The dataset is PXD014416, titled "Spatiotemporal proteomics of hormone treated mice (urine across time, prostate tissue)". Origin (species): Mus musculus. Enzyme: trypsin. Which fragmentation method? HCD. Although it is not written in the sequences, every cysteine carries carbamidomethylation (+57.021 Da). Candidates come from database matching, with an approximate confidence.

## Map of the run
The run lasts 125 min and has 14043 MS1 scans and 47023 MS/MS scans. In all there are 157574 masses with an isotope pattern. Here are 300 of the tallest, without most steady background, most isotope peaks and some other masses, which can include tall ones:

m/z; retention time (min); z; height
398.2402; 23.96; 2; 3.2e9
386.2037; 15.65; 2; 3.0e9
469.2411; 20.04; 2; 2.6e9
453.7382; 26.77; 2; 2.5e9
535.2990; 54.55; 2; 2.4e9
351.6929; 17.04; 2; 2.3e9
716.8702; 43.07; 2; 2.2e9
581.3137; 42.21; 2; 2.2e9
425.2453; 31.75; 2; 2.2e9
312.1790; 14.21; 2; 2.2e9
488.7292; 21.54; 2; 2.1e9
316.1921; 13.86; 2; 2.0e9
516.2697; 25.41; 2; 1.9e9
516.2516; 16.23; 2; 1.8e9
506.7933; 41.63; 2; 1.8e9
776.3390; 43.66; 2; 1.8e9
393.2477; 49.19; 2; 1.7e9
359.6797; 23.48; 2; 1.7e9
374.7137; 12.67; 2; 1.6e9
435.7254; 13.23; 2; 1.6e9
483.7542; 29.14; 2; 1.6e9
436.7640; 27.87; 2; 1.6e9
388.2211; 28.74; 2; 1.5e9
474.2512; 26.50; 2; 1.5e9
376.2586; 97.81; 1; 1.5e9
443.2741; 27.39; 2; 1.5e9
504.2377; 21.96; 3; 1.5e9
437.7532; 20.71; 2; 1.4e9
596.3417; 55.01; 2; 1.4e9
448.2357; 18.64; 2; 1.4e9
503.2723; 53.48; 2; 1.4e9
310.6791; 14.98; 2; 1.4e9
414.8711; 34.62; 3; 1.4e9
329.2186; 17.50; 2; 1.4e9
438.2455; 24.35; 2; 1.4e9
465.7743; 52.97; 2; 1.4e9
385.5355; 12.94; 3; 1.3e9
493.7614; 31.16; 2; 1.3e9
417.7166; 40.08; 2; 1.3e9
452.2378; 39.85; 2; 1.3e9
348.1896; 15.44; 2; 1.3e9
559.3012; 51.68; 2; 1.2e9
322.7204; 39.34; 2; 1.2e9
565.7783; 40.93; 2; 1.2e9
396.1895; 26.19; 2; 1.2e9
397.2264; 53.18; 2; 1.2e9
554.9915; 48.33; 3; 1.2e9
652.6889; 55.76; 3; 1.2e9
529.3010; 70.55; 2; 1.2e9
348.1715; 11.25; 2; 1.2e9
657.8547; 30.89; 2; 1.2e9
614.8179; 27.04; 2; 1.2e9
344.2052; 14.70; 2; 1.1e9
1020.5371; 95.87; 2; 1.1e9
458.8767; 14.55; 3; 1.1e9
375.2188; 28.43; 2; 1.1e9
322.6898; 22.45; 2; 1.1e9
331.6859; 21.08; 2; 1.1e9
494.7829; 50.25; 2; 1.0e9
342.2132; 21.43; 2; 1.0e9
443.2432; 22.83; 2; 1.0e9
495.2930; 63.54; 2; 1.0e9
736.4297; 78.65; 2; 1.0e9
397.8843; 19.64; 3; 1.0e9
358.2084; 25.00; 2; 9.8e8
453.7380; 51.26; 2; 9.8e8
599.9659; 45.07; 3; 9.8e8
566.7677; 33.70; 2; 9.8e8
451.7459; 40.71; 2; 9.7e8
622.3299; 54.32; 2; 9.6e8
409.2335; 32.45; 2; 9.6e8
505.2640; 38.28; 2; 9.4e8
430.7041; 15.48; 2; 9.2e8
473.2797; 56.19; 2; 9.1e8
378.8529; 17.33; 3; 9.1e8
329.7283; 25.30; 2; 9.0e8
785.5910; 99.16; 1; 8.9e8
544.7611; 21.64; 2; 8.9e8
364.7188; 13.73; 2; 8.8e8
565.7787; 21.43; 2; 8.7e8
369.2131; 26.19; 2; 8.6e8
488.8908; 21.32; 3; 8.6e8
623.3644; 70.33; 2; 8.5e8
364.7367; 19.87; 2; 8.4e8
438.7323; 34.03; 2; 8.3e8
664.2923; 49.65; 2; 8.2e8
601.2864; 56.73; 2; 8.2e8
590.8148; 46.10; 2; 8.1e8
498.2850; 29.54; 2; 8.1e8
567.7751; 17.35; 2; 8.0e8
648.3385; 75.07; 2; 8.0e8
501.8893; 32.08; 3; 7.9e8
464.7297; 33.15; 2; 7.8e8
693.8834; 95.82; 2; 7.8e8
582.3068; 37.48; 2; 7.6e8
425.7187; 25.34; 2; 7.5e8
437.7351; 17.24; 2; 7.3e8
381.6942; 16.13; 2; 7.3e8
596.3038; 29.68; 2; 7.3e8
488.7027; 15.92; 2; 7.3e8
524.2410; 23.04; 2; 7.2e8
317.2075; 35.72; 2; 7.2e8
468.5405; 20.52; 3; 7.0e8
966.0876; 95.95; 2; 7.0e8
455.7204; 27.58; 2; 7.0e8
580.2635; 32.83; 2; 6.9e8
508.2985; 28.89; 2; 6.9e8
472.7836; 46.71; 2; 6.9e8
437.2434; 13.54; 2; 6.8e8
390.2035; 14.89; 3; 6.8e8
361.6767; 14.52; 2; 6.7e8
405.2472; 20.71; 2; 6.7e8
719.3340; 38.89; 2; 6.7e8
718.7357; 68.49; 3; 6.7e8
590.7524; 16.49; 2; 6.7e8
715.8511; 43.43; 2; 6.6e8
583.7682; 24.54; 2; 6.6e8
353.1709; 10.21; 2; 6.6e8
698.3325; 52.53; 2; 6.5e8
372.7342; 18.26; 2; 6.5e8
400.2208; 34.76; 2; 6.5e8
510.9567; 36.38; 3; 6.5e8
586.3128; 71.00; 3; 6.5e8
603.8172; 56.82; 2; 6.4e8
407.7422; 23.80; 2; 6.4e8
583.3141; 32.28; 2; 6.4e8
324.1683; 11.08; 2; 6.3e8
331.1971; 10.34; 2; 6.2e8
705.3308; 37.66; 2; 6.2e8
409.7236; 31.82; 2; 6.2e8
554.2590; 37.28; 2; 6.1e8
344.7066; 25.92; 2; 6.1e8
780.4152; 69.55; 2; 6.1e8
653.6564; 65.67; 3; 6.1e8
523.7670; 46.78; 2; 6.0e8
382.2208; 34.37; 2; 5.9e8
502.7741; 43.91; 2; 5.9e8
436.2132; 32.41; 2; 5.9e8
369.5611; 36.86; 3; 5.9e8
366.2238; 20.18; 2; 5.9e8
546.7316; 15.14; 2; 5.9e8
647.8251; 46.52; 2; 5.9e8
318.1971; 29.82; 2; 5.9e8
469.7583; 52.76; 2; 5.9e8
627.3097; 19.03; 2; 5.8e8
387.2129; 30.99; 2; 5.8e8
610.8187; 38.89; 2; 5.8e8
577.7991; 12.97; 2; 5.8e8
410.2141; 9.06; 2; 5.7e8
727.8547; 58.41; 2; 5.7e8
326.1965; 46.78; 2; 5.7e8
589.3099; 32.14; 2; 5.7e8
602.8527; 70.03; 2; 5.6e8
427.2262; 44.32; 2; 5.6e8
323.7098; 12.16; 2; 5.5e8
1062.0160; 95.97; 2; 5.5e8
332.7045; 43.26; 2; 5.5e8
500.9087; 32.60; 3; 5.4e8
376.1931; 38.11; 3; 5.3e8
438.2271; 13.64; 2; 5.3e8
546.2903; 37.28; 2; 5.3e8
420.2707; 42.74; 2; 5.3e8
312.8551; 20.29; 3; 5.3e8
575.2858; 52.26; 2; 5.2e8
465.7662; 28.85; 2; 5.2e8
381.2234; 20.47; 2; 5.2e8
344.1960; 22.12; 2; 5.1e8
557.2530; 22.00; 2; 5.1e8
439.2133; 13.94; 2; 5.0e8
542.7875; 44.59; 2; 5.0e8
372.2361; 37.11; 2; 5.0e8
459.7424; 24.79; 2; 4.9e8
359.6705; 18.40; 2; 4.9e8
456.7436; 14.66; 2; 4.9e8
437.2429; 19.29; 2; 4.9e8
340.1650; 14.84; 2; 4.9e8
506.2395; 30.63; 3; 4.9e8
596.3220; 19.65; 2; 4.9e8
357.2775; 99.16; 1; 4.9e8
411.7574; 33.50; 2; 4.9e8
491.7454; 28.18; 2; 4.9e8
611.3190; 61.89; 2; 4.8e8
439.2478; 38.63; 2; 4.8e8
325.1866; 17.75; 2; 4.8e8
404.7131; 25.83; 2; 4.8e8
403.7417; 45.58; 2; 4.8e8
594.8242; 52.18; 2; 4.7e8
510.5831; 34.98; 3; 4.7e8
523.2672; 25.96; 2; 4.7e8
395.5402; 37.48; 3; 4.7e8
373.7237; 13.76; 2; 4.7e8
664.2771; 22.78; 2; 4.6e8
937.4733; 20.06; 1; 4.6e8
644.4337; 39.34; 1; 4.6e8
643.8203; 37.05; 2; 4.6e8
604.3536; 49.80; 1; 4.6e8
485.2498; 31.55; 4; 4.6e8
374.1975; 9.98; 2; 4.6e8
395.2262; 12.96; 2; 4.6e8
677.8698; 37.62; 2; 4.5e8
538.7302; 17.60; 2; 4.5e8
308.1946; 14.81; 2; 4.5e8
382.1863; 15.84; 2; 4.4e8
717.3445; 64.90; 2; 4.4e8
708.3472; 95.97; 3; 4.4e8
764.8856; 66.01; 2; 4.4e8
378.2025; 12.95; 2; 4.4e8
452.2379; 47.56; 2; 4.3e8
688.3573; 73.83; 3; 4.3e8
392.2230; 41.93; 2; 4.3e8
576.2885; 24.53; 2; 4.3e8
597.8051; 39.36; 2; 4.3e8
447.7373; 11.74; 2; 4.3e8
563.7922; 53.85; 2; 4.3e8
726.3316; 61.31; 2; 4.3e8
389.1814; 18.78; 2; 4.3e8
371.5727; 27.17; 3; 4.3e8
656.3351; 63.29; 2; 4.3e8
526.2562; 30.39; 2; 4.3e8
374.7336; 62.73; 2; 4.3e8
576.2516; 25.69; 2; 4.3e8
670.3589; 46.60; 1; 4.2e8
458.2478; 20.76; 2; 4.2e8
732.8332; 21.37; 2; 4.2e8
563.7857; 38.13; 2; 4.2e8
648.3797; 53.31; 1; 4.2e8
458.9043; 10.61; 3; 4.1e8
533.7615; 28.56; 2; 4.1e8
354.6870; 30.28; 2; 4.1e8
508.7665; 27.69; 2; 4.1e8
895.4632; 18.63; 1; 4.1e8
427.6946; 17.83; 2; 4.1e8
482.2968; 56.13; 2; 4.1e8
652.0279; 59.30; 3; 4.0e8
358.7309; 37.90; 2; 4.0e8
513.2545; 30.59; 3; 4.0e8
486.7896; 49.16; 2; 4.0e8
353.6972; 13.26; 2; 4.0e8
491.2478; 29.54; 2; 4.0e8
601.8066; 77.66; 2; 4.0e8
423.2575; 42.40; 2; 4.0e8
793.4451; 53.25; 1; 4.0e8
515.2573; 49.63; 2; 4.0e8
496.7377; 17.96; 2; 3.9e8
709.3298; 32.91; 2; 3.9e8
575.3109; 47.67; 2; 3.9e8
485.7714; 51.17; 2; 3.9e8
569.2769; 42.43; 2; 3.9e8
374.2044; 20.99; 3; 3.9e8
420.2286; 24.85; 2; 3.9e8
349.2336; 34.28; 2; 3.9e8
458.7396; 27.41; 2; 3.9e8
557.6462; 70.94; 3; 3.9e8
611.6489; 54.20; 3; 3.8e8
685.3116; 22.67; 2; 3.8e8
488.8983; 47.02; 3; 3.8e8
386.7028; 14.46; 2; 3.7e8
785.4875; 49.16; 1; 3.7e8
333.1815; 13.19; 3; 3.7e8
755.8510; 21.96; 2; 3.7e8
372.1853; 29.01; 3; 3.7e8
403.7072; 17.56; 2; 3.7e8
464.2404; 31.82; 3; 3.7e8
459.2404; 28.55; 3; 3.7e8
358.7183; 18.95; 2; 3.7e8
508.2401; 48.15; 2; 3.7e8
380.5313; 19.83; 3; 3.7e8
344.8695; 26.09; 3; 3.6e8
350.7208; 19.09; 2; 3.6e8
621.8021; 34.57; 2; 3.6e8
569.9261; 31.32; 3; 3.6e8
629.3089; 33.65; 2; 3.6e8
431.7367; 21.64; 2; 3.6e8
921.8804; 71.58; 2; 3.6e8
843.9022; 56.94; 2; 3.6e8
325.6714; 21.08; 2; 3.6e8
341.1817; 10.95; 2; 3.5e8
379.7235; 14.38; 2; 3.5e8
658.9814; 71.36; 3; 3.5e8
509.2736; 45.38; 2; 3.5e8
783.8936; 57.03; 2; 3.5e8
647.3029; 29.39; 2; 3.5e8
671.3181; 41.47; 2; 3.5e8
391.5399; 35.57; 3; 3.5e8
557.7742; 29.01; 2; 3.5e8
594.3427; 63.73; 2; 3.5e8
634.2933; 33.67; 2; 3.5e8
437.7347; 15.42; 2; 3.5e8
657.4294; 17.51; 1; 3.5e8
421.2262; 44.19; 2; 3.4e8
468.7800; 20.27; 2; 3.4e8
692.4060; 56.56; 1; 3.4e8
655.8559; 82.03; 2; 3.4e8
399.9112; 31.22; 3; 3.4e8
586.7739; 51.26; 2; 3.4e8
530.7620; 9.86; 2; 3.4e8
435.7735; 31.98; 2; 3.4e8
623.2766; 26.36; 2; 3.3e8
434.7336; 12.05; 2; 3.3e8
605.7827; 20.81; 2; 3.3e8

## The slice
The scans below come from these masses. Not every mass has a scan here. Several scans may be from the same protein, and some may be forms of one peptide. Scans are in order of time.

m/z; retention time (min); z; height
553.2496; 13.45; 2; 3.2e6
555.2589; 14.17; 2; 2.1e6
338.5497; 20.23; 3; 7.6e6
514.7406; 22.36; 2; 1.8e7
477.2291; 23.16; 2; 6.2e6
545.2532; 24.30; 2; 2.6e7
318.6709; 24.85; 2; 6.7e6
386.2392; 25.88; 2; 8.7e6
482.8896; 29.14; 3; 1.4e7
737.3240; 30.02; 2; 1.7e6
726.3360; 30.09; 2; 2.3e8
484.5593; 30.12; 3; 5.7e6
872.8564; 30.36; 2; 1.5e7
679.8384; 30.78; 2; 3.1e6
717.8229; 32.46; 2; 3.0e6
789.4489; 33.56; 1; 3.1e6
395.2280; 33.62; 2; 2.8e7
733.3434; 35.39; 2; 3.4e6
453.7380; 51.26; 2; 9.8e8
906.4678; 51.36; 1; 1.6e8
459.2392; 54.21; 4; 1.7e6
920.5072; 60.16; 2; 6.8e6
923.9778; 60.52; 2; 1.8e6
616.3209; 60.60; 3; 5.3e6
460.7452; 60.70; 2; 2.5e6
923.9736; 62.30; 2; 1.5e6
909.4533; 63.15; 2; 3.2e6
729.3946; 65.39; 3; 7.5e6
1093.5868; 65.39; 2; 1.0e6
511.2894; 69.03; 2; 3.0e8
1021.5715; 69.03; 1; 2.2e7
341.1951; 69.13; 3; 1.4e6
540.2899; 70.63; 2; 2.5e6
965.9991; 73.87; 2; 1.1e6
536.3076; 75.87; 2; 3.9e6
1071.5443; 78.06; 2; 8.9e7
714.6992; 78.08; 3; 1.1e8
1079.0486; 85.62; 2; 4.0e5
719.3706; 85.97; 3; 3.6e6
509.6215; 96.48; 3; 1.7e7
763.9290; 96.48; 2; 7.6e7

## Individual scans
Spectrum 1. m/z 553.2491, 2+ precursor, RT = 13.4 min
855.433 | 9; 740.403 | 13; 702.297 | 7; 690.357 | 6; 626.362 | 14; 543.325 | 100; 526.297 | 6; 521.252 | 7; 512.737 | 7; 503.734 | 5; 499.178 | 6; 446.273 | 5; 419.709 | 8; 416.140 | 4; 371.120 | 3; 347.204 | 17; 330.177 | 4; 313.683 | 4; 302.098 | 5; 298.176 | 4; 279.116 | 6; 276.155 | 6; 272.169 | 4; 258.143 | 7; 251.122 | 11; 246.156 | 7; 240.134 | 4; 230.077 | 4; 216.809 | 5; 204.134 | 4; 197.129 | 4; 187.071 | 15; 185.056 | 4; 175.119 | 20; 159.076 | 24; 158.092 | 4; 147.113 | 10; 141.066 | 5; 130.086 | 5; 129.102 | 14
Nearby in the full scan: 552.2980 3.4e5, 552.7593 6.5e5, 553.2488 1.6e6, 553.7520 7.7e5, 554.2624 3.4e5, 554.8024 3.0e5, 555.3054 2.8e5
Sequences that fit: {"DAN(deam)NM(ox)PVTAR": "fairly confident", "DANN(deam)M(ox)PVTAR": "doubtful"}
Protein: a variant or close relative of Peroxiredoxin-6 (Prdx6, O08709)
What each peak is, assuming the first: y5 at 543.325; a2 at 159.076; y1 at 175.119; y3 at 347.204; b2 at 187.071; y6-CH4SO at 626.362; y7-CH4SO at 740.403; y8-CH4SO at 855.433; prec-CH4SO^2 at 521.252; y2 at 246.156; y6 at 690.357; y5-NH3 at 526.297; b5-CH4SO at 499.178; b3 at 302.098; y4 at 446.273; y5^2 at 272.169; y1-NH3 at 158.092; b4 at 416.140; y3-NH3 at 330.177; int PV at 197.129; int PVT at 298.176; int N(deam)N at 230.077

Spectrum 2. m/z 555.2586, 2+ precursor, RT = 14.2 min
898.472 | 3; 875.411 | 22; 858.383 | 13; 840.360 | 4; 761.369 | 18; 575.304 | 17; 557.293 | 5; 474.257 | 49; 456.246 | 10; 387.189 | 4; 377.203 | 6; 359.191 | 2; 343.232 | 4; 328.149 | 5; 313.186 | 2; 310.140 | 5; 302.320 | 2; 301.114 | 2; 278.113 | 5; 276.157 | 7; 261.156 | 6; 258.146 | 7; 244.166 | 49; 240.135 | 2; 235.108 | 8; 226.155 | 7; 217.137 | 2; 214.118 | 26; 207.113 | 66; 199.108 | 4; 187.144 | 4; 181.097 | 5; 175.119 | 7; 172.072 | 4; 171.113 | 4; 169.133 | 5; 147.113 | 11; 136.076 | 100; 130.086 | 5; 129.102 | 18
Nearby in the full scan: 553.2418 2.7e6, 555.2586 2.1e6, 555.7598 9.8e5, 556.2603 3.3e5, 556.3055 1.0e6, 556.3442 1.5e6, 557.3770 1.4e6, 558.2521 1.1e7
Sequences that fit: {"AYNGETPTEK": "confident"}
Protein: Peroxiredoxin-6 (Prdx6, O08709)
What each peak is: imm. Y at 136.076; a2 at 207.113; y4 at 474.257; y8 at 875.411; y7 at 761.369; y1-H2O at 129.102; y5 at 575.304; y8-NH3 at 858.383; y1 at 147.113; y4-H2O at 456.246; b2 at 235.108; y2-H2O at 258.146; y2 at 276.157; y3 at 377.203; y1-NH3 at 130.086; int ETP at 328.149; int TP-H2O at 181.097; int ETP-H2O at 310.140; y5-H2O at 557.293; int YN at 278.113; int TP-CO at 171.113; int NG at 172.072; int TP at 199.108; int NGE at 301.114; y3-H2O at 359.191

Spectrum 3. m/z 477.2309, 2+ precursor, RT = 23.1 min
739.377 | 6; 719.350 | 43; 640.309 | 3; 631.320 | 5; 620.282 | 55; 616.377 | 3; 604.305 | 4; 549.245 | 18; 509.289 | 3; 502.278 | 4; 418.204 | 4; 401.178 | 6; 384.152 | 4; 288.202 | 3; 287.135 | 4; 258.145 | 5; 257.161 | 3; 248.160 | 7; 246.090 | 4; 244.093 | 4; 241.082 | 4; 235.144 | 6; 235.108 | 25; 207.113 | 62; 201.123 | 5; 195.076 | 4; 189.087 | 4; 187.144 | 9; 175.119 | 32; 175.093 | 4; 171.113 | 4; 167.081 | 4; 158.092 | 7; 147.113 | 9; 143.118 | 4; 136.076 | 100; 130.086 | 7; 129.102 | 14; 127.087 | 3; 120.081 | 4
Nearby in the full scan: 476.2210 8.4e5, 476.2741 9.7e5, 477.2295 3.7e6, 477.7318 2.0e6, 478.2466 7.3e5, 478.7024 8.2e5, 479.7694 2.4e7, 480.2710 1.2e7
Sequences that fit: {"AYVAMNER": "confident"}
Protein: UPF0449 protein C19orf25 homolog (Q9D7E4)
What each peak is: imm. Y at 136.076; a2 at 207.113; y5 at 620.282; y6 at 719.350; y1 at 175.119; b2 at 235.108; y4 at 549.245; y1-NH3 at 158.092; y3-NH3 at 401.178; y3 at 418.204; int MN at 246.090; int VA-CO at 143.118; int VA at 171.113; y2-NH3 at 287.135; int NE at 244.093

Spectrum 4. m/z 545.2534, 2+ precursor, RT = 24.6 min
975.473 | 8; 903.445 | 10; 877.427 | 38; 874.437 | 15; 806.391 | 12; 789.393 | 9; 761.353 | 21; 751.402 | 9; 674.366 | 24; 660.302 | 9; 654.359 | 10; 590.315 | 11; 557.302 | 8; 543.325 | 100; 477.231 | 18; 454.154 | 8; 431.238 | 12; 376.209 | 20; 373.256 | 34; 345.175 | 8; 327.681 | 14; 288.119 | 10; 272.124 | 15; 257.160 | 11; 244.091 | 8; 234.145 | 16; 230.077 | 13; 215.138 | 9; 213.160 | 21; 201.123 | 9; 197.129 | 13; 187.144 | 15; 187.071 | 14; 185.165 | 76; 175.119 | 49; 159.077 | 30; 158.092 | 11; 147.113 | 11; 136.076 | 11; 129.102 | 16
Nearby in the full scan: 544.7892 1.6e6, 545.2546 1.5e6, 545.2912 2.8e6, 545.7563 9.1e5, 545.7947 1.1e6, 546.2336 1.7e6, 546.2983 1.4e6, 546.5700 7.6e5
Compared with scan 1, this peptide measures about 15.99 Da lighter. Recurring here: scan 1's b2, y1 and y5. Shifted by that mass: scan 1's y6 to 674.366.
Sequences that fit: {"DANN(deam)MPVTAR": "fairly confident"}
Protein: a variant or close relative of Peroxiredoxin-6 (Prdx6, O08709)
What each peak is: y5 at 543.325; y1 at 175.119; a2 at 159.077; y6 at 674.366; b2 at 187.071; y1-NH3 at 158.092; y8 at 903.445; y7 at 789.393

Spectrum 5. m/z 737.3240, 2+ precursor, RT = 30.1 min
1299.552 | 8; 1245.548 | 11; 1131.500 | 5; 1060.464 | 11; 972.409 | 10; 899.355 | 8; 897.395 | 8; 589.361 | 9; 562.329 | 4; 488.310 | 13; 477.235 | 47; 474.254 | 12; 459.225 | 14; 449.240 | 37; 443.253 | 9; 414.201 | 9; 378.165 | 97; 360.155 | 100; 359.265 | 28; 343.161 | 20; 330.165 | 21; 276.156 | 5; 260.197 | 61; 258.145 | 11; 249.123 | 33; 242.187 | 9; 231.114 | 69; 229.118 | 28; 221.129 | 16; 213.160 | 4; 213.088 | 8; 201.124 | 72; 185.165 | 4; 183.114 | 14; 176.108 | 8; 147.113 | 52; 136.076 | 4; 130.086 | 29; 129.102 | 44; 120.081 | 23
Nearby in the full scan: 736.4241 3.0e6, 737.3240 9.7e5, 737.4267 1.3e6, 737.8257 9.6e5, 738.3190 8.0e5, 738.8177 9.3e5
Relative to scan 2, this peptide measures about 364.13 Da heavier. Recurring here: that scan's y1, y2 and y4.
Sequences that fit: {"DINAYNGETPTEK plus a sodium ion in place of a proton (+21.982 Da), site not determined": "fairly confident"}
Protein: Peroxiredoxin-6 (Prdx6, O08709)
What each peak is: a2 at 201.124; y1 at 147.113; y1-H2O at 129.102; y1-NH3 at 130.086; b2 at 229.118; b3 at 343.161; y4 at 474.254; y11 at 1245.548; y2-H2O at 258.145; y9 at 1060.464; b4 at 414.201; b8 at 899.355; y8 at 897.395; y2 at 276.156; y10 at 1131.500; imm. Y at 136.076

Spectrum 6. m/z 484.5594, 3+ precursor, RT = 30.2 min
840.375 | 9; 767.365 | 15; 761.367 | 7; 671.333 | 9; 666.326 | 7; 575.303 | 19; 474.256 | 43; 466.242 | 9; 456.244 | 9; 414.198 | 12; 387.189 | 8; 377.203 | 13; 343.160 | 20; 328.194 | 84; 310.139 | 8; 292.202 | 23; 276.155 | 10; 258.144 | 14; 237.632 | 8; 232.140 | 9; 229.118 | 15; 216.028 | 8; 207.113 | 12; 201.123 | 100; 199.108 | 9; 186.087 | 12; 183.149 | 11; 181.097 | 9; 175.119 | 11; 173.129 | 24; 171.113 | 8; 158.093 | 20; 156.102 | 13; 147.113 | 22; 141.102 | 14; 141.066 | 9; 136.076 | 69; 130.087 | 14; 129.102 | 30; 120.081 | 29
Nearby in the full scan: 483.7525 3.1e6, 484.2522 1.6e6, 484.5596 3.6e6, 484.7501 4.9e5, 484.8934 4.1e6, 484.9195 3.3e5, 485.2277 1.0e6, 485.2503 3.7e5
Against scan 5, this peptide measures about 21.98 Da lighter. The peaks in common include that scan's b2, b3, b4, y1, y2 and y4.
Sequences that fit: {"DINAYNGETPTEK": "confident"}
Protein: Peroxiredoxin-6 (Prdx6, O08709)
What each peak is: a2 at 201.123; imm. Y at 136.076; y4 at 474.256; y1-H2O at 129.102; y1 at 147.113; int NA-CO at 158.093; b3 at 343.160; y5 at 575.303; b2 at 229.118; y1-NH3 at 130.087; y2-H2O at 258.144; y3 at 377.203; int NA at 186.087; b4 at 414.198; y2 at 276.155; int TP-H2O at 181.097; int TP at 199.108; y4-H2O at 456.244; int TP-CO at 171.113; y4^2 at 237.632; y7 at 761.367

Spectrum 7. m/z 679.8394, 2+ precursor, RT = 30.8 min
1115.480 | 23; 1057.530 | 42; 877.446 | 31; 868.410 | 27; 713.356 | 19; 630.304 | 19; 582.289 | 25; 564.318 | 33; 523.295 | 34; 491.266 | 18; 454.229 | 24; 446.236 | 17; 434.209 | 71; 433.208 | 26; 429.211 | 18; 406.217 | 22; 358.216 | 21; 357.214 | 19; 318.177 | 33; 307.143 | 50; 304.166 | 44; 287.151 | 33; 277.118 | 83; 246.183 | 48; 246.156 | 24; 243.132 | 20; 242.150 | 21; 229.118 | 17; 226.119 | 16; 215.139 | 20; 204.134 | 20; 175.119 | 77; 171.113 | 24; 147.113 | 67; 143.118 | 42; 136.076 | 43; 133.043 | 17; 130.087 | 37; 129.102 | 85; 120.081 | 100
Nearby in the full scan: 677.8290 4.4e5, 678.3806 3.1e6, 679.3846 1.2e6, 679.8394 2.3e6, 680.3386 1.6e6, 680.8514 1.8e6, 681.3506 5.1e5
Sequences that fit: {"VGTSHGITDLACK": "fairly confident"}
Protein: Methyltransferase like 27 (Mettl27, Q8BGM4)
What each peak is: a2 at 129.102; y1 at 147.113; y2 at 307.143; y1-NH3 at 130.087; y8 at 877.446; b9 at 868.410; y12^2 at 630.304; y4 at 491.266; imm. C(cam) at 133.043

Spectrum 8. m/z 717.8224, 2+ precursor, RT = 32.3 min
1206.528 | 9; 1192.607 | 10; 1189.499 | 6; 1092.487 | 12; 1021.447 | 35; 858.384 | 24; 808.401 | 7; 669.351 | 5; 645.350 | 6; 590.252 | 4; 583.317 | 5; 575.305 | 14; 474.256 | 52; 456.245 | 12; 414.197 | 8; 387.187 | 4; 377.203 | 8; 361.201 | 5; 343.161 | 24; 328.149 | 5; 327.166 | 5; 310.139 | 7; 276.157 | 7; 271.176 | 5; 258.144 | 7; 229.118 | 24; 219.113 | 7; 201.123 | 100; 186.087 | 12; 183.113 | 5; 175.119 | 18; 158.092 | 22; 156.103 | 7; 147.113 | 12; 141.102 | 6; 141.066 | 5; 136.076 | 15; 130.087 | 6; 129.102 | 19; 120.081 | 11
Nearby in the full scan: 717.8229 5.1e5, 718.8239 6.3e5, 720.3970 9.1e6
Relative to scan 6, the neutral mass is about 17.03 Da lighter. The peaks in common include that scan's b2, b3, b4, y1, y2, y3, y4 and y5.
Sequences that fit: {"DINAYN(-nh3)GETPTEK": "leaning"}
Protein: Peroxiredoxin-6 (Prdx6, O08709), if the peptide is right
What each peak is: a2 at 201.123; y4 at 474.256; y9 at 1021.447; b2 at 229.118; y8 at 858.384; b3 at 343.161; int NA-CO at 158.092; y1-H2O at 129.102; imm. Y at 136.076; y5 at 575.305; int NA at 186.087; y4-H2O at 456.245; y1 at 147.113; y10 at 1092.487; y11 at 1206.528; b4 at 414.197; y3 at 377.203; y2 at 276.157; y2-H2O at 258.144; int ETP-H2O at 310.139; y11-NH3 at 1189.499; y1-NH3 at 130.087; int ETP at 328.149

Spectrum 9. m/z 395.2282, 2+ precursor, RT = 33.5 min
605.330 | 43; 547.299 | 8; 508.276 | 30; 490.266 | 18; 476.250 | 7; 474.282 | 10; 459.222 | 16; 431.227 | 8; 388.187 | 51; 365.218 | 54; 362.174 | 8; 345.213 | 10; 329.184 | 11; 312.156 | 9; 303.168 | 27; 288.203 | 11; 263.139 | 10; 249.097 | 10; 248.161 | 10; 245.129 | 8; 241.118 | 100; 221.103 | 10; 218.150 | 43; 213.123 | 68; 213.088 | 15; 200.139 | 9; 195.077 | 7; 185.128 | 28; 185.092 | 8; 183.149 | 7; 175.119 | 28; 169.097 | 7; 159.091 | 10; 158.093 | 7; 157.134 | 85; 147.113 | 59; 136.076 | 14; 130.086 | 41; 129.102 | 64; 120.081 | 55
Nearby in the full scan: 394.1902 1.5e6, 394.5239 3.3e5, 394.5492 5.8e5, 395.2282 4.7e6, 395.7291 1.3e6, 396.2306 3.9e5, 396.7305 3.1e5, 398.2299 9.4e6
Sequences that fit: {"LAPE(me)FAK": "fairly confident"}
Protein: Peroxiredoxin-6 (Prdx6, O08709)
What each peak is: int PE(me) at 241.118; a2 at 157.134; int PE(me)-CO at 213.123; y1-H2O at 129.102; y1 at 147.113; imm. F at 120.081; y3 at 365.218; int PE(me)F at 388.187; y5 at 605.330; y2 at 218.150; y1-NH3 at 130.086; y4 at 508.276; b2 at 185.128; y5^2 at 303.168; y4-H2O at 490.266; int APE(me)F at 459.222; y2-H2O at 200.139; int APE(me) at 312.156; int E(me)FA at 362.174; int AP at 169.097

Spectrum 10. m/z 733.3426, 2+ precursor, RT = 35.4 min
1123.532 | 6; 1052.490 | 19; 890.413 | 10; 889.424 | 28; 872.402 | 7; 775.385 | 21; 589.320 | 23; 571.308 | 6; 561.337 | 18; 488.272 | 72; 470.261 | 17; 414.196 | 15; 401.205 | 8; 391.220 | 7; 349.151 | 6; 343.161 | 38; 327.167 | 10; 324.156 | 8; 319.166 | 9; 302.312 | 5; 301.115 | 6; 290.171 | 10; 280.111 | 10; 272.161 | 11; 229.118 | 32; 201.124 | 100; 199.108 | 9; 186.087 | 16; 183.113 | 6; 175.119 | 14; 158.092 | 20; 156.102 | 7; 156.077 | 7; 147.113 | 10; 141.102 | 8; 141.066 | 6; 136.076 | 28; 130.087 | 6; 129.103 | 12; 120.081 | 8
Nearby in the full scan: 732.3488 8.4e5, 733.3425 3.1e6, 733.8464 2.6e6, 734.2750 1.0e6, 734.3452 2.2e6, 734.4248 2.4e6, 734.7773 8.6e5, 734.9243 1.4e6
Relative to scan 6, the neutral mass is about 14.01 Da heavier. Recurring here: that scan's b2, b3, b4 and y1. Moved by the same mass: scan 6's y2 to 290.171, y3 to 391.220, y4 to 488.272, y5 to 589.320, y7 to 775.385.
Sequences that fit: {"DINAYNGETPTE(me)K": "fairly confident"}
Protein: Peroxiredoxin-6 (Prdx6, O08709)
What each peak is: a2 at 201.124; y4 at 488.272; b3 at 343.161; b2 at 229.118; imm. Y at 136.076; y8 at 889.424; y5 at 589.320; y7 at 775.385; int NA-CO at 158.092; y9 at 1052.490; y4-H2O at 470.261; int NA at 186.087; b4 at 414.196; y1-H2O at 129.103; y2-H2O at 272.161; y2 at 290.171; y1 at 147.113; int TP at 199.108; y3 at 391.220; y8-NH3 at 872.402; y10 at 1123.532; y5-H2O at 571.308; int NAY at 349.151; y1-NH3 at 130.087; int NGE at 301.115

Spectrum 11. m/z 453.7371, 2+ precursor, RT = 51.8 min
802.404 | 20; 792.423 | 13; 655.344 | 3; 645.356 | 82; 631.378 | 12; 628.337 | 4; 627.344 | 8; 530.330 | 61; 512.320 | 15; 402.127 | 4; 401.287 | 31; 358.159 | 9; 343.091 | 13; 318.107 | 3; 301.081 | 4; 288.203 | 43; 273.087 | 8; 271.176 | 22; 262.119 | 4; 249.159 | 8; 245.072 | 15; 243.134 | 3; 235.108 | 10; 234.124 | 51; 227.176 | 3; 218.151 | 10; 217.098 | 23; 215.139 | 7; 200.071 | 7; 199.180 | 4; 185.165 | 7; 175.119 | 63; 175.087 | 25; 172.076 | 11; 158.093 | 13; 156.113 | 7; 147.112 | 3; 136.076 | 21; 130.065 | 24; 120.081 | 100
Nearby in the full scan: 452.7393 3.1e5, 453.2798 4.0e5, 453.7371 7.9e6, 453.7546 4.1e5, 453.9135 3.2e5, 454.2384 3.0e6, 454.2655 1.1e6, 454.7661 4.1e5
Sequences that fit: {"NFDEILR": "confident"}
Protein: Peroxiredoxin-6 (Prdx6, O08709)
What each peak is: imm. F at 120.081; y5 at 645.356; y1 at 175.119; y4 at 530.330; a2 at 234.124; y2 at 288.203; y3 at 401.287; y2-NH3 at 271.176; y4-H2O at 512.320; y6 at 792.423; y1-NH3 at 158.093; int DEI at 358.159; y5-H2O at 627.344; int EI-CO at 215.139; int IL-CO at 199.180; b2 at 262.119; int IL at 227.176; int EI at 243.134

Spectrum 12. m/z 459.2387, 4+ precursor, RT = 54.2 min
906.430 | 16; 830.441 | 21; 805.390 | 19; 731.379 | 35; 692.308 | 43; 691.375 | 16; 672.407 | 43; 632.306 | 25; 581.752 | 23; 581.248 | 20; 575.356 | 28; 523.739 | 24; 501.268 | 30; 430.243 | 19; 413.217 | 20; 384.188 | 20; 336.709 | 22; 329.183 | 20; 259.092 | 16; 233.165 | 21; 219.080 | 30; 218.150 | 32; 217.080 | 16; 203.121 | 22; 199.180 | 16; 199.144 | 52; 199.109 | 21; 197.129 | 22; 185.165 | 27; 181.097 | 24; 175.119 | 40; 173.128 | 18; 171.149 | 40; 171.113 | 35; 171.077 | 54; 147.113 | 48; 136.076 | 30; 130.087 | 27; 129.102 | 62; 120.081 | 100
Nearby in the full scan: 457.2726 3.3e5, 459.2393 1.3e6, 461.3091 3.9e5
Sequences that fit: {"KGESVMVVPTLSEEEAK picked at isotope +1": "confident"}
Protein: Peroxiredoxin-6 (Prdx6, O08709)
What each peak is: y1-H2O at 129.102; y1 at 147.113; y6 at 692.308; b7 at 731.379; y2 at 218.150; b5 at 501.268; y1-NH3 at 130.087; b6 at 632.306; b8 at 830.441; y3-H2O at 329.183; b4-H2O at 384.188; y7 at 805.390; y8 at 906.430

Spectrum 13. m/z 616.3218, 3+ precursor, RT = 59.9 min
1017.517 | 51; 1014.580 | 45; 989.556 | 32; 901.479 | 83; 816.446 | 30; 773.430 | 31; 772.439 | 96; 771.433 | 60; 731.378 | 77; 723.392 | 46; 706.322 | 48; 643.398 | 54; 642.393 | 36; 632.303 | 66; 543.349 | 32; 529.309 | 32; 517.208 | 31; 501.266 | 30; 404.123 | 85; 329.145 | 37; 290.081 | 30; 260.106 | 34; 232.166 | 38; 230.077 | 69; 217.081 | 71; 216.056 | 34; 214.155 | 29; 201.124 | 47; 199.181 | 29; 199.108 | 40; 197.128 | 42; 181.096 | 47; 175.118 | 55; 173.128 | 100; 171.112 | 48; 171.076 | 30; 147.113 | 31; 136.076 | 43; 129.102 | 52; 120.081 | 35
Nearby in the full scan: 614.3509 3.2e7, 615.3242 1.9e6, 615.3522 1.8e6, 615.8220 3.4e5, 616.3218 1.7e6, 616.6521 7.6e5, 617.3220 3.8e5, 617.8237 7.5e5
Sequences that fit: {"KGESVMVVPTLSEE(me)EAK": "doubtful", "KGESVMVVPTLSE(me)EEAK": "doubtful", "KGESVMVVPTLSEEE(me)AK": "doubtful"}
Protein: Peroxiredoxin-6 (Prdx6, O08709), if the peptide is right
What each peak is, assuming the first: b7 at 731.378; b6 at 632.303; y1-H2O at 129.102; y9 at 1017.517; y6 at 706.322; y2-NH3 at 201.124; y13^2 at 723.392; y1 at 147.113; b5 at 501.266

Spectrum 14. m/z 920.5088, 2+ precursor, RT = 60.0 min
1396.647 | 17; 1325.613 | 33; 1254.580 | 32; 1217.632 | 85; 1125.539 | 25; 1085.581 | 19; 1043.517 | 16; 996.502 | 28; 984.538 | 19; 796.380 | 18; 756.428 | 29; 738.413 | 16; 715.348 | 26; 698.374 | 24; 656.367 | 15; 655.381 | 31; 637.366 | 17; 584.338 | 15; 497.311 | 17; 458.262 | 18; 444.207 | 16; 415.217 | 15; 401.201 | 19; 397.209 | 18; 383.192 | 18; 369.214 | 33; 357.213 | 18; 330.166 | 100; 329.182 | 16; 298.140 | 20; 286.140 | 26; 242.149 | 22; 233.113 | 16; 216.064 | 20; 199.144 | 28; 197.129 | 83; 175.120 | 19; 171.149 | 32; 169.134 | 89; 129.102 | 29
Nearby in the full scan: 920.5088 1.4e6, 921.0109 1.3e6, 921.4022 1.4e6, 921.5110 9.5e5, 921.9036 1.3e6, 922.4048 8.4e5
Sequences that fit: {"VVDSLQLTGTKPVATPVD": "fairly confident"}
Protein: Peroxiredoxin-6 (Prdx6, O08709)
What each peak is: y3 at 330.166; int PVAT at 369.214; a2 at 171.149; b2 at 199.144; y7 at 698.374; y11 at 1085.581; b4 at 401.201; y10 at 984.538; b4-H2O at 383.192; int DSLQ at 444.207; b7-NH3 at 738.413; int SLQ at 329.182; y2 at 233.113; int VDSL at 415.217

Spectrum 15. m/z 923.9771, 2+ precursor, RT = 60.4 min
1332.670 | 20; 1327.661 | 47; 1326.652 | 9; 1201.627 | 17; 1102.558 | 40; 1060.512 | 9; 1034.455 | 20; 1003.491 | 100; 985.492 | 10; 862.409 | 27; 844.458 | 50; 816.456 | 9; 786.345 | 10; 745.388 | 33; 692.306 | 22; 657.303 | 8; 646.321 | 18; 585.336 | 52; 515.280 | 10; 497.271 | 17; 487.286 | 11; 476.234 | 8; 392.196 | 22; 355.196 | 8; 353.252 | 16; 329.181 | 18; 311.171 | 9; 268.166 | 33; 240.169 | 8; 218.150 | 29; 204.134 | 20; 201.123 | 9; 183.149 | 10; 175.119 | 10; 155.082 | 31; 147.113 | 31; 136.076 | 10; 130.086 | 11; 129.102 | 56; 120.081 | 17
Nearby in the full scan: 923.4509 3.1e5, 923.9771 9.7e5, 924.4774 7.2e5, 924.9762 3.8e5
Sequences that fit: {"KGE(me)SVMVVPTLSEEEAK": "fairly confident"}
Protein: Peroxiredoxin-6 (Prdx6, O08709)
What each peak is: y9 at 1003.491; y1-H2O at 129.102; b8 at 844.458; y10 at 1102.558; b7 at 745.388; y1 at 147.113; y2 at 218.150; y6 at 692.306; y12 at 1332.670; b6 at 646.321; b3 at 329.181; b5-H2O at 497.271; y11 at 1201.627; a5 at 487.286; y1-NH3 at 130.086; b5 at 515.280; b3-H2O at 311.171; y2-NH3 at 201.123; y4 at 476.234; int PTLSEE at 657.303

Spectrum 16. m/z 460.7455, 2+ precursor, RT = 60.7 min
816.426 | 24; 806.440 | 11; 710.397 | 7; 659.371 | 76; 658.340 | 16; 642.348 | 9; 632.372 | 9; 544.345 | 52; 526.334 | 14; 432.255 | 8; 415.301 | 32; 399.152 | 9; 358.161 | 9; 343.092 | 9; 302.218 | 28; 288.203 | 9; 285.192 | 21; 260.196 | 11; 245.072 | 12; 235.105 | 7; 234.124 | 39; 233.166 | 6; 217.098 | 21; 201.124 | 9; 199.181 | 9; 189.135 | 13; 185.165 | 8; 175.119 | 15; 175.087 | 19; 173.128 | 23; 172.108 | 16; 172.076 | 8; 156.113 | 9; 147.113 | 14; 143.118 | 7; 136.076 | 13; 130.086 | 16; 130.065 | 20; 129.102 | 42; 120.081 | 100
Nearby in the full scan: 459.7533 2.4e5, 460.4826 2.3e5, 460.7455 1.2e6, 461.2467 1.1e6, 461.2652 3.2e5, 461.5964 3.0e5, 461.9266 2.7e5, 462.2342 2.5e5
Relative to scan 11, the neutral mass is about 14.02 Da heavier. Shifted by that mass: that scan's y1 to 189.135, y2 to 302.218, y3 to 415.301, y4 to 544.345, y5 to 659.371.
Sequences that fit: {"NFDEILR(me)": "fairly confident"}
Protein: Peroxiredoxin-6 (Prdx6, O08709)
What each peak is: imm. F at 120.081; y5 at 659.371; y4 at 544.345; a2 at 234.124; y3 at 415.301; y2 at 302.218; y2-NH3 at 285.192; y1-NH3 at 172.108; y4-H2O at 526.334; y1 at 189.135; y6 at 806.440; int DEI at 358.161; y5-NH3 at 642.348

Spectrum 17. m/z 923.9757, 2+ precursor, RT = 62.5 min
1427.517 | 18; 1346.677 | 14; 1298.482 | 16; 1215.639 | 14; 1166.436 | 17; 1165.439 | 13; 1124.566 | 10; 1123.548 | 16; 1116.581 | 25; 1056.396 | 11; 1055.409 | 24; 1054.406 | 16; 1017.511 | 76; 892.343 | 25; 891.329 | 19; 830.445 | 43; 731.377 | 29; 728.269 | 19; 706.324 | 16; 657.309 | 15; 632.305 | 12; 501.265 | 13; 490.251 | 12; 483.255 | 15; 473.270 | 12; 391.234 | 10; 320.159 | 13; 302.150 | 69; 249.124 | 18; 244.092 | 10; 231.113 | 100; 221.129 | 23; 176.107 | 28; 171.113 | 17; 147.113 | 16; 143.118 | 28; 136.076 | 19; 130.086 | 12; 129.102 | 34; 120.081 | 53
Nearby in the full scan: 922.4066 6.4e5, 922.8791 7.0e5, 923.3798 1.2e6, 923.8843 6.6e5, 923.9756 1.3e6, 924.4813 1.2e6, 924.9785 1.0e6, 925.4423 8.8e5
Sequences that fit: {"KGESVMVVPTLSEEE(me)AK": "doubtful", "KGESVMVVPTLSEE(me)EAK": "doubtful"}
Protein: Peroxiredoxin-6 (Prdx6, O08709), if the peptide is right
What each peak is, assuming the first: y9 at 1017.511; b8 at 830.445; y1-H2O at 129.102; b7 at 731.377; y10 at 1116.581; y1 at 147.113; y6 at 706.324; b5-H2O at 483.255; int PTLSEE at 657.309; y11 at 1215.639; y12 at 1346.677; b5 at 501.265; b6 at 632.305; a5 at 473.270; y1-NH3 at 130.086; y4 at 490.251

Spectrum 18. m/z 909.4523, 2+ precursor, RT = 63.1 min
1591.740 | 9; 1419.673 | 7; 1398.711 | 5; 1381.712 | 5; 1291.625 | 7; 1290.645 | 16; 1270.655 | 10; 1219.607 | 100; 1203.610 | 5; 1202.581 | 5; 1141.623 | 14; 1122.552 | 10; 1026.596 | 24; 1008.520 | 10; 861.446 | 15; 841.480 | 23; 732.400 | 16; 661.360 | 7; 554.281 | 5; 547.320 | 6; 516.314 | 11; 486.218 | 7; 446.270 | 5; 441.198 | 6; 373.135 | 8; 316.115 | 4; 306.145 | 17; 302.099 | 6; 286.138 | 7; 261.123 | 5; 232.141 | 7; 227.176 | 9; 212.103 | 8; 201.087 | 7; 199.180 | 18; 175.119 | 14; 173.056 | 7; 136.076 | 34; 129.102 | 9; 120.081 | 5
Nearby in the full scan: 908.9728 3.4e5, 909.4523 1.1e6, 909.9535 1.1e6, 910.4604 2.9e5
Sequences that fit: {"LLGDEAPNFEANTTIGR": "confident"}
Protein: Peroxiredoxin-6 (Prdx6, O08709)
What each peak is: y11 at 1219.607; a2 at 199.180; y7 at 732.400; y12 at 1290.645; y8 at 861.446; y1 at 175.119; y9 at 1008.520; y10 at 1122.552; b2 at 227.176; y15 at 1591.740; int PN at 212.103; int GDEA at 373.135; y2 at 232.141; int LGD at 286.138; int GD at 173.056; y6 at 661.360; int EA at 201.087; y13 at 1419.673; int GDE at 302.099; y5 at 547.320; y11-NH3 at 1202.581; y4 at 446.270; imm. F at 120.081; int DEA at 316.115

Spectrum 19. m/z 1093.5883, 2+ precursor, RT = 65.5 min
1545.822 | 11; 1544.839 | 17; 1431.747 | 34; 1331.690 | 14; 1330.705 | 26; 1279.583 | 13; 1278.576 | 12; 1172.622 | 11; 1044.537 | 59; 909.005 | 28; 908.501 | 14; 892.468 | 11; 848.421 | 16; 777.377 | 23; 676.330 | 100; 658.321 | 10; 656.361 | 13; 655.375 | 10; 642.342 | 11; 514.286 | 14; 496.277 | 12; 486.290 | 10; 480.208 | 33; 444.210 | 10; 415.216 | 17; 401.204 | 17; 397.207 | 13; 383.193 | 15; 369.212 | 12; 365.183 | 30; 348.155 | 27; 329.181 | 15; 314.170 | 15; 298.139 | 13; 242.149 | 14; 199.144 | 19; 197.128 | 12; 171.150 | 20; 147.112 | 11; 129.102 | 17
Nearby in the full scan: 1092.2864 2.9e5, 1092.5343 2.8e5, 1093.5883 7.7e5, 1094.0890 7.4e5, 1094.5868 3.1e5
Compared with scan 14, the neutral mass is about 346.16 Da heavier. Recurring here: that scan's b2 and b4. Moved by the same mass: that scan's y3 to 676.330 (y5 here), y7 to 1044.537 (y9 here), y10 to 1330.705 (y12 here), y11 to 1431.747 (y13 here).
Sequences that fit: {"VVDSLQLTGTKPVATPVDW(diox)K": "fairly confident"}
Protein: Peroxiredoxin-6 (Prdx6, O08709)
What each peak is: y5 at 676.330; y9 at 1044.537; y13 at 1431.747; y3 at 480.208; y2 at 365.183; y2-NH3 at 348.155; y12 at 1330.705; y6 at 777.377; a2 at 171.150; b2 at 199.144; b4 at 401.204; y14 at 1544.839; y1-H2O at 129.102; int VDSL at 415.216; y7 at 848.421; int SLQ at 329.181; b3 at 314.170; b4-H2O at 383.193; int LQ at 242.149; b5 at 514.286; int PVAT at 369.212; int PV at 197.128; b5-H2O at 496.277; y1 at 147.112; y10 at 1172.622; b6 at 642.342; y5-H2O at 658.321; int DSLQ at 444.210; a5 at 486.290

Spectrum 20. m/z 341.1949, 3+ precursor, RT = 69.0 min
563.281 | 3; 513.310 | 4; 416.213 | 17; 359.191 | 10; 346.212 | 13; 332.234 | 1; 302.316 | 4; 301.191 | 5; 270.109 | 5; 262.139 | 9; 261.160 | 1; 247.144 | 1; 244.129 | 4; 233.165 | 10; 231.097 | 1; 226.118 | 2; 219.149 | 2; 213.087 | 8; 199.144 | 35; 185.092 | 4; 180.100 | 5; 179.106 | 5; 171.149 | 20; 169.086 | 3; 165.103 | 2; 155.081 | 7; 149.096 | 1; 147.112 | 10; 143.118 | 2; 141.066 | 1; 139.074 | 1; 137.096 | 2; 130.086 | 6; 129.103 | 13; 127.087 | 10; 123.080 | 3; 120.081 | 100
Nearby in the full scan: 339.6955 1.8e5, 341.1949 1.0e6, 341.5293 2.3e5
Sequences that fit: {"VVFIFGPDK": "confident"}
Protein: Peroxiredoxin-6 (Prdx6, O08709)
What each peak is: imm. F at 120.081; b2 at 199.144; a2 at 171.149; y4 at 416.213; y1-H2O at 129.103; b3 at 346.212; y3 at 359.191; int FI-CO at 233.165; y1 at 147.112; int GP-CO at 127.087; y2 at 262.139; int PD at 213.087; int GP at 155.081; y1-NH3 at 130.086; int GPD at 270.109; y3^2 at 180.100; y2-H2O at 244.129; int PD-CO at 185.092; y5 at 563.281; int VF-CO at 219.149; int VF at 247.144; int FI at 261.160

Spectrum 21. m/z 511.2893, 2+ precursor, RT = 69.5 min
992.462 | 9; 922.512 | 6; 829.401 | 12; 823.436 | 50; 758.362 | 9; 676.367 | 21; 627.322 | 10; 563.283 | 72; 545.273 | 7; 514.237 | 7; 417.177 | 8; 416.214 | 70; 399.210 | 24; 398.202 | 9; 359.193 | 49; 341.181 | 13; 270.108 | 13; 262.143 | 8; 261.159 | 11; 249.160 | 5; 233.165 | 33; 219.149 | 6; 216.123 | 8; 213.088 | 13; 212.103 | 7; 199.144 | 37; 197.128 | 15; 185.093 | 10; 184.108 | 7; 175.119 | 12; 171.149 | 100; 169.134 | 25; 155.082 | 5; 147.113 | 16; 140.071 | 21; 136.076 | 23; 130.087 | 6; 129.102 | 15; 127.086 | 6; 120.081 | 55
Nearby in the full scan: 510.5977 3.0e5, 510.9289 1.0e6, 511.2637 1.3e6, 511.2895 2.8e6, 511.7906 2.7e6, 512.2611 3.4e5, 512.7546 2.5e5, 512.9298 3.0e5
Same neutral mass as scan 20, in a different charge state. The peaks in common include scan 20's b2, y1, y2, y3, y4 and y5.
Sequences that fit: {"VVFIFGPDK": "confident"}
Protein: Peroxiredoxin-6 (Prdx6, O08709)
What each peak is: a2 at 171.149; y5 at 563.283; y4 at 416.214; imm. F at 120.081; y7 at 823.436; y3 at 359.193; b2 at 199.144; int FI-CO at 233.165; y6 at 676.367; y1 at 147.113; y1-H2O at 129.102; int GPD at 270.108; int PD at 213.088; y3-H2O at 341.181; int FI at 261.159; int PD-CO at 185.093; y4-H2O at 398.202; int FGPD at 417.177; y2 at 262.143; y5-H2O at 545.273; int GP-CO at 127.086; y8 at 922.512; y1-NH3 at 130.087; int GP at 155.082
Further peaks fit a co-eluting peptide: QTPVLYAMLDHSR, charge 3, m/z 510.93; its peaks: y1 at 175.119; y3 at 399.210; y4 at 514.237; y5 at 627.322; y6 at 758.362; y7 at 829.401; y8 at 992.462

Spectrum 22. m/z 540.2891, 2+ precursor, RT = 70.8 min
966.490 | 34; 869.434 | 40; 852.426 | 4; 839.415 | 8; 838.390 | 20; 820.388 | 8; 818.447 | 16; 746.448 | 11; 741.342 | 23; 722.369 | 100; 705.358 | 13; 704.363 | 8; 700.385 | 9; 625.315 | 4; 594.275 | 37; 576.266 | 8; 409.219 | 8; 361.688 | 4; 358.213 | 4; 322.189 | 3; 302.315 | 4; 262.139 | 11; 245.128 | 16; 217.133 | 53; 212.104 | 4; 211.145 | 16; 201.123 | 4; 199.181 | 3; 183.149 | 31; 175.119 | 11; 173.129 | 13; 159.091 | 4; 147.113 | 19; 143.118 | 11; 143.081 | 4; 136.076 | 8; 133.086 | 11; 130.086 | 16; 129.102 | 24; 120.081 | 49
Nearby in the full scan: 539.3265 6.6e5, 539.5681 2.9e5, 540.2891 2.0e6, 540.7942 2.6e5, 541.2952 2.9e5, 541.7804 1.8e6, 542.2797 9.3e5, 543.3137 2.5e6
Sequences that fit: {"LPFPIIDDK with a sodium ion in place of a proton (+21.982 Da); the site is not settled": "fairly confident"}
Protein: Peroxiredoxin-6 (Prdx6, O08709)
What each peak is: y6 at 722.369; int PF-CO at 217.133; imm. F at 120.081; y7 at 869.434; y8 at 966.490; a2 at 183.149; y1-H2O at 129.102; y1 at 147.113; b7 at 818.447; int PF at 245.128; b2 at 211.145; y1-NH3 at 130.086; int PFPIID(na) at 705.358; y2 at 262.139; y6-H2O at 704.363; int PIID(na)D at 576.266; y5 at 625.315; y6^2 at 361.688; b3 at 358.213

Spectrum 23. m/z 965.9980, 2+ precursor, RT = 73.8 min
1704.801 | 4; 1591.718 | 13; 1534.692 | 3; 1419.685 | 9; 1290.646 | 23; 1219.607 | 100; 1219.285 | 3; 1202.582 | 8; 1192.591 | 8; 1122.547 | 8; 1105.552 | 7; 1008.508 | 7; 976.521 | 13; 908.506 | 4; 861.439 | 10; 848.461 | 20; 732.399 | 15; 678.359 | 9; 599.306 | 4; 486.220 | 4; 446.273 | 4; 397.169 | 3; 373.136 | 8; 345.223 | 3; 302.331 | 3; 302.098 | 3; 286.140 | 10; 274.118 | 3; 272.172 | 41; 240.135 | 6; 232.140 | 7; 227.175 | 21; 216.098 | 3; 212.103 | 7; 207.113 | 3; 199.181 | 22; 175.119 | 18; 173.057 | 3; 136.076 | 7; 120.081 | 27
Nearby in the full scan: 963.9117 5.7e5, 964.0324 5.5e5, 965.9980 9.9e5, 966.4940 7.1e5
Against scan 18, this peptide measures about 113.09 Da heavier. Shared peaks include scan 18's y7, y8, y9, y10, y11, y12, y13 and y15.
Sequences that fit: {"LLLGDEAPNFEANTTIGR": "confident"}
Protein: Peroxiredoxin-6 (Prdx6, O08709)
What each peak is: y11 at 1219.607; imm. F at 120.081; y12 at 1290.646; a2 at 199.181; b2 at 227.175; y1 at 175.119; y7 at 732.399; y15 at 1591.718; y8 at 861.439; int LGD at 286.140; y13 at 1419.685; y11-NH3 at 1202.582; y10 at 1122.547; int GDEA at 373.136; y9 at 1008.508; y2 at 232.140; int PN at 212.103; y16 at 1704.801; y4 at 446.273; y14 at 1534.692; int GD at 173.057; y3 at 345.223; int GDE at 302.098; int NT at 216.098

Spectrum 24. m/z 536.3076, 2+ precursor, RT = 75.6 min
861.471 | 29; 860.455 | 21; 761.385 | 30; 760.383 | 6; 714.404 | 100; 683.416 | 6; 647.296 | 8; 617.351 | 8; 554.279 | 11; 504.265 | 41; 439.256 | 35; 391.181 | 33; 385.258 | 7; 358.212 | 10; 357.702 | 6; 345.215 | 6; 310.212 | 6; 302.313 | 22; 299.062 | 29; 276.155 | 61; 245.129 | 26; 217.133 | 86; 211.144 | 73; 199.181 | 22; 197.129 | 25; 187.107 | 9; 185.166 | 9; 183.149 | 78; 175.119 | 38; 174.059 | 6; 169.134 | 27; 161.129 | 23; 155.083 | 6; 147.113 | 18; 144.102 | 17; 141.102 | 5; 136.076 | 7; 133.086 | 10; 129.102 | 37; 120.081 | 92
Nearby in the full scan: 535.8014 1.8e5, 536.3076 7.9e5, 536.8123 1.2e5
Sequences that fit: no reliable match

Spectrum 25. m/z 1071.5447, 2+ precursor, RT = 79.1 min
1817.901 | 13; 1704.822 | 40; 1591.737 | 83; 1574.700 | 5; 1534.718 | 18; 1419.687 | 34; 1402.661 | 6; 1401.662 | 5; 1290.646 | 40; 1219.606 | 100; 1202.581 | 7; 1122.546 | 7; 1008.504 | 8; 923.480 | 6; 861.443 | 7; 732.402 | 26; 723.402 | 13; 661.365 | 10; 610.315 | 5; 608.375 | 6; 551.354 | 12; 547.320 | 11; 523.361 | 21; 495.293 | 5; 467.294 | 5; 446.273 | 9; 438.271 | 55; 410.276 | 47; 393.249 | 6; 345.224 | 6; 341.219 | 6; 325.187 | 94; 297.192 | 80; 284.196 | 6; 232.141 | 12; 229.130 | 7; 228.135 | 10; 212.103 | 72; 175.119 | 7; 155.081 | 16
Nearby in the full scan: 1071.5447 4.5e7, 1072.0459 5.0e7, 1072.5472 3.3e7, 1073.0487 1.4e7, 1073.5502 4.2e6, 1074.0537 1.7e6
Against scan 23, this peptide measures about 211.09 Da heavier. The peaks in common include that scan's y9, y10, y11, y12, y13, y14, y15 and y16. Moved by the same mass: that scan's b2 to 438.271 (b5 here).
Sequences that fit: {"PGGLLLGDEAPNFEANTTIGR": "confident"}
Protein: Peroxiredoxin-6 (Prdx6, O08709)
What each peak is: y11 at 1219.606; b4 at 325.187; y15 at 1591.737; a4 at 297.192; b3 at 212.103; b5 at 438.271; a5 at 410.276; y12 at 1290.646; y16 at 1704.822; y13 at 1419.687; y7 at 732.402; a6 at 523.361; y14 at 1534.718; b2 at 155.081; y17 at 1817.901; b8 at 723.402; b6 at 551.354; y2 at 232.141; y5 at 547.320; int GGL at 228.135; y6 at 661.365; y4 at 446.273; y9 at 1008.504; y10 at 1122.546; y8 at 861.443; y11-NH3 at 1202.581; y1 at 175.119; y3 at 345.224; int GGLL at 341.219; b10 at 923.480; y13-NH3 at 1402.661; int GLL at 284.196; b7 at 608.375; y15-NH3 at 1574.700; y13-H2O at 1401.662

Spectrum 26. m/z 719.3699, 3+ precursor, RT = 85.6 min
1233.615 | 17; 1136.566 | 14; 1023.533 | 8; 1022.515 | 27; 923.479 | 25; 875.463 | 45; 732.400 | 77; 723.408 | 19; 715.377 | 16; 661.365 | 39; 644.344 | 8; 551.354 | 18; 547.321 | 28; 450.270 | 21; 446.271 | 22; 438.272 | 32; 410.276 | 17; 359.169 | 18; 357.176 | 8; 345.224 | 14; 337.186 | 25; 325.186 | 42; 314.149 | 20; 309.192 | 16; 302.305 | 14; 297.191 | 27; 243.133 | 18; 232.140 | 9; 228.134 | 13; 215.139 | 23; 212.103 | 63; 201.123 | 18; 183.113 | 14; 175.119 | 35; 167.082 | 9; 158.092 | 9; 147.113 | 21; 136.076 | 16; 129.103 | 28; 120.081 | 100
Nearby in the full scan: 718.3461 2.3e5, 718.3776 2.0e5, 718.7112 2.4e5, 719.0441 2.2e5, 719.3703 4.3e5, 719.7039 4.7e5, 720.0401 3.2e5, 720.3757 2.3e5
Against scan 25, the neutral mass is about 14.01 Da heavier. Shared peaks include that scan's b10, y1, y2, y3, y4, y5, y6 and y7. Shifted by that mass: that scan's y8 to 875.463, y9 to 1022.515, y10 to 1136.566, y11 to 1233.615.
Sequences that fit: {"PGGLLLGDEAPNFE(me)ANTTIGR": "fairly confident"}
Protein: Peroxiredoxin-6 (Prdx6, O08709)
What each peak is: imm. F at 120.081; y7 at 732.400; b3 at 212.103; y8 at 875.463; b4 at 325.186; y6 at 661.365; y1 at 175.119; b5 at 438.272; y5 at 547.321; y9 at 1022.515; a4 at 297.191; b10 at 923.479; int TI at 215.139; y4 at 446.271; b8 at 723.408; int PNF at 359.169; b6 at 551.354; y11 at 1233.615; a5 at 410.276; y7-NH3 at 715.377; y10 at 1136.566; y3 at 345.224; int GGL at 228.134; y2 at 232.140; y1-NH3 at 158.092; y6-NH3 at 644.344

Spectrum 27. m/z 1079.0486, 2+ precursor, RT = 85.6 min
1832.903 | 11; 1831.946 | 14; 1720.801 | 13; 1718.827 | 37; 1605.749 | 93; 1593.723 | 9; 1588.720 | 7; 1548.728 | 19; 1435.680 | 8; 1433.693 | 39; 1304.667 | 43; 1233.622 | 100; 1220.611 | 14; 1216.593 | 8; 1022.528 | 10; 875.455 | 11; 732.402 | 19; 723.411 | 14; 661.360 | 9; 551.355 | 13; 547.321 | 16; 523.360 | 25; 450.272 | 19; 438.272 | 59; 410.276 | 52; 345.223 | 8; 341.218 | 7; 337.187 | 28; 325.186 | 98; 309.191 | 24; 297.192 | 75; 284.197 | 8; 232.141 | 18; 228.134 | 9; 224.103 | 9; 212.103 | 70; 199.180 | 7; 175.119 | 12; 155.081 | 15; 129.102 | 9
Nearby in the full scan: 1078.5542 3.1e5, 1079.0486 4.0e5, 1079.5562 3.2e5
Sequences that fit: {"PGGLLLGEEAPDFEANTTIGR": "confident"}
Protein: a variant or close relative of Peroxiredoxin-6 (Prdx6, O08709)
What each peak is: b4 at 325.186; a4 at 297.192; b3 at 212.103; b5 at 438.272; a5 at 410.276; a6 at 523.360; y7 at 732.402; y2 at 232.141; y5 at 547.321; b2 at 155.081; b6 at 551.355; y1 at 175.119; y17 at 1832.903; y6 at 661.360; int GGL at 228.134; y3 at 345.223; int GLL at 284.197; y15-H2O at 1588.720; int GGLL at 341.218

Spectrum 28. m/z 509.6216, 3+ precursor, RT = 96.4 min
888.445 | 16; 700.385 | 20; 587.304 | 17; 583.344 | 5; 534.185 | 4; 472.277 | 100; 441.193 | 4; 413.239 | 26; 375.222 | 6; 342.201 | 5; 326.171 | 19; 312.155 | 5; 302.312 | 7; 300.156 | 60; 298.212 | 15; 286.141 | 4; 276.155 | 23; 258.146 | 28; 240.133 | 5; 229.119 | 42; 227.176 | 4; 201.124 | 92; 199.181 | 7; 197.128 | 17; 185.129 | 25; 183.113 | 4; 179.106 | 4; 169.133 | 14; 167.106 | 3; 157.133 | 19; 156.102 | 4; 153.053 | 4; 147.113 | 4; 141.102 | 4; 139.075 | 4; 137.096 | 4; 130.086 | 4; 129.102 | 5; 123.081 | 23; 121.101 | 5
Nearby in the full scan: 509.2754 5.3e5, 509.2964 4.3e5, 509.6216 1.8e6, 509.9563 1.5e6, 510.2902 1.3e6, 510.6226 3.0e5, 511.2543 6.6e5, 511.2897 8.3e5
Sequences that fit: {"DLAILLGMLDPVEK": "confident"}
Protein: Peroxiredoxin-6 (Prdx6, O08709)
What each peak is: y4 at 472.277; a2 at 201.124; b3 at 300.156; b2 at 229.119; y2-H2O at 258.146; b4 at 413.239; int LA at 185.129; y2 at 276.155; y6 at 700.385; int LA-CO at 157.133; int LDP at 326.171; int PV at 197.128; y5 at 587.304; y8 at 888.445; int LAI at 298.212; int PV-CO at 169.133; int IL-CO at 199.181; y3 at 375.222; int DPV at 312.155; y1-H2O at 129.102; y1 at 147.113; int IL at 227.176; y1-NH3 at 130.086

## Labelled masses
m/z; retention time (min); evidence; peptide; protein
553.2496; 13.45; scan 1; DAN(deam)NM(ox)PVTAR (site uncertain); a variant or close relative of Prdx6
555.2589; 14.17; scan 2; AYNGETPTEK; Prdx6
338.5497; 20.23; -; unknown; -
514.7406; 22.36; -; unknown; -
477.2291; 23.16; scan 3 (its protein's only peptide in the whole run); AYVAMNER; UPF0449 protein C19orf25 homolog (Q9D7E4) (rests on one peptide)
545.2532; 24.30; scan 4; DANN(deam)MPVTAR; a variant or close relative of Prdx6
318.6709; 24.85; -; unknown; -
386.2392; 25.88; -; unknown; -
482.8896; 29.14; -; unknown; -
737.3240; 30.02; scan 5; DINAYNGETPTEK with a sodium ion in place of a proton (+21.982 Da); the site is not settled; Prdx6
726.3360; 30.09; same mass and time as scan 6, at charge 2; DINAYNGETPTEK; Prdx6
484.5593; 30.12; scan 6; DINAYNGETPTEK; Prdx6
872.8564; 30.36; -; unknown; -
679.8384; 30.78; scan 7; VGTSHGITDLACK; Mettl27
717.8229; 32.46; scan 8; DINAYN(-nh3)GETPTEK (uncertain); Prdx6, if the peptide is right
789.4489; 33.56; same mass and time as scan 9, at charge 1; LAPE(me)FAK; Prdx6
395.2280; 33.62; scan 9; LAPE(me)FAK; Prdx6
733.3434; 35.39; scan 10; DINAYNGETPTE(me)K; Prdx6
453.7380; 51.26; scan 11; NFDEILR; Prdx6
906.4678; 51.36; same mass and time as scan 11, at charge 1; NFDEILR; Prdx6
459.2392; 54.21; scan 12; KGESVMVVPTLSEEEAK picked at isotope +1; Prdx6
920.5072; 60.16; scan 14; VVDSLQLTGTKPVATPVD; Prdx6
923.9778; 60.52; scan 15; KGE(me)SVMVVPTLSEEEAK; Prdx6
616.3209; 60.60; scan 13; KGESVMVVPTLSEE(me)EAK (only a guess); Prdx6, if the peptide is right
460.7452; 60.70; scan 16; NFDEILR(me); Prdx6
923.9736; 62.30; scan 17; KGESVMVVPTLSEEE(me)AK (only a guess); Prdx6, if the peptide is right
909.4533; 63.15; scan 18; LLGDEAPNFEANTTIGR; Prdx6
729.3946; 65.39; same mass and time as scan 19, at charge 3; VVDSLQLTGTKPVATPVDW(diox)K; Prdx6
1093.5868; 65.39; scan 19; VVDSLQLTGTKPVATPVDW(diox)K; Prdx6
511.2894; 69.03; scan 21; VVFIFGPDK; Prdx6
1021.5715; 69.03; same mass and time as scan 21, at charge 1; VVFIFGPDK; Prdx6
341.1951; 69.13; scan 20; VVFIFGPDK; Prdx6
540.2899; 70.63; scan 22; LPFPIIDDK and a sodium ion in place of a proton (+21.982 Da), position not fixed by the fragments; Prdx6
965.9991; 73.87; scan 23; LLLGDEAPNFEANTTIGR; Prdx6
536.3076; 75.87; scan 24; unknown; -
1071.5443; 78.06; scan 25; PGGLLLGDEAPNFEANTTIGR; Prdx6
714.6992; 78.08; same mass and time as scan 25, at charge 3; PGGLLLGDEAPNFEANTTIGR; Prdx6
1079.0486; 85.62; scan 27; PGGLLLGEEAPDFEANTTIGR; a variant or close relative of Prdx6
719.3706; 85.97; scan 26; PGGLLLGDEAPNFE(me)ANTTIGR; Prdx6
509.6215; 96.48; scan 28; DLAILLGMLDPVEK; Prdx6
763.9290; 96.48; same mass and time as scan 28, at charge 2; DLAILLGMLDPVEK; Prdx6

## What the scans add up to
- Scans 1, 2, 4, 5, 6, 9, 10, 11, 12, 14, 15, 16, 18, 19, 20, 21, 22, 23, 25, 26, 27 and 28: 15 peptides of Peroxiredoxin-6 (Prdx6, O08709) or of its close relatives. Scans 8, 13 and 17 may belong here too.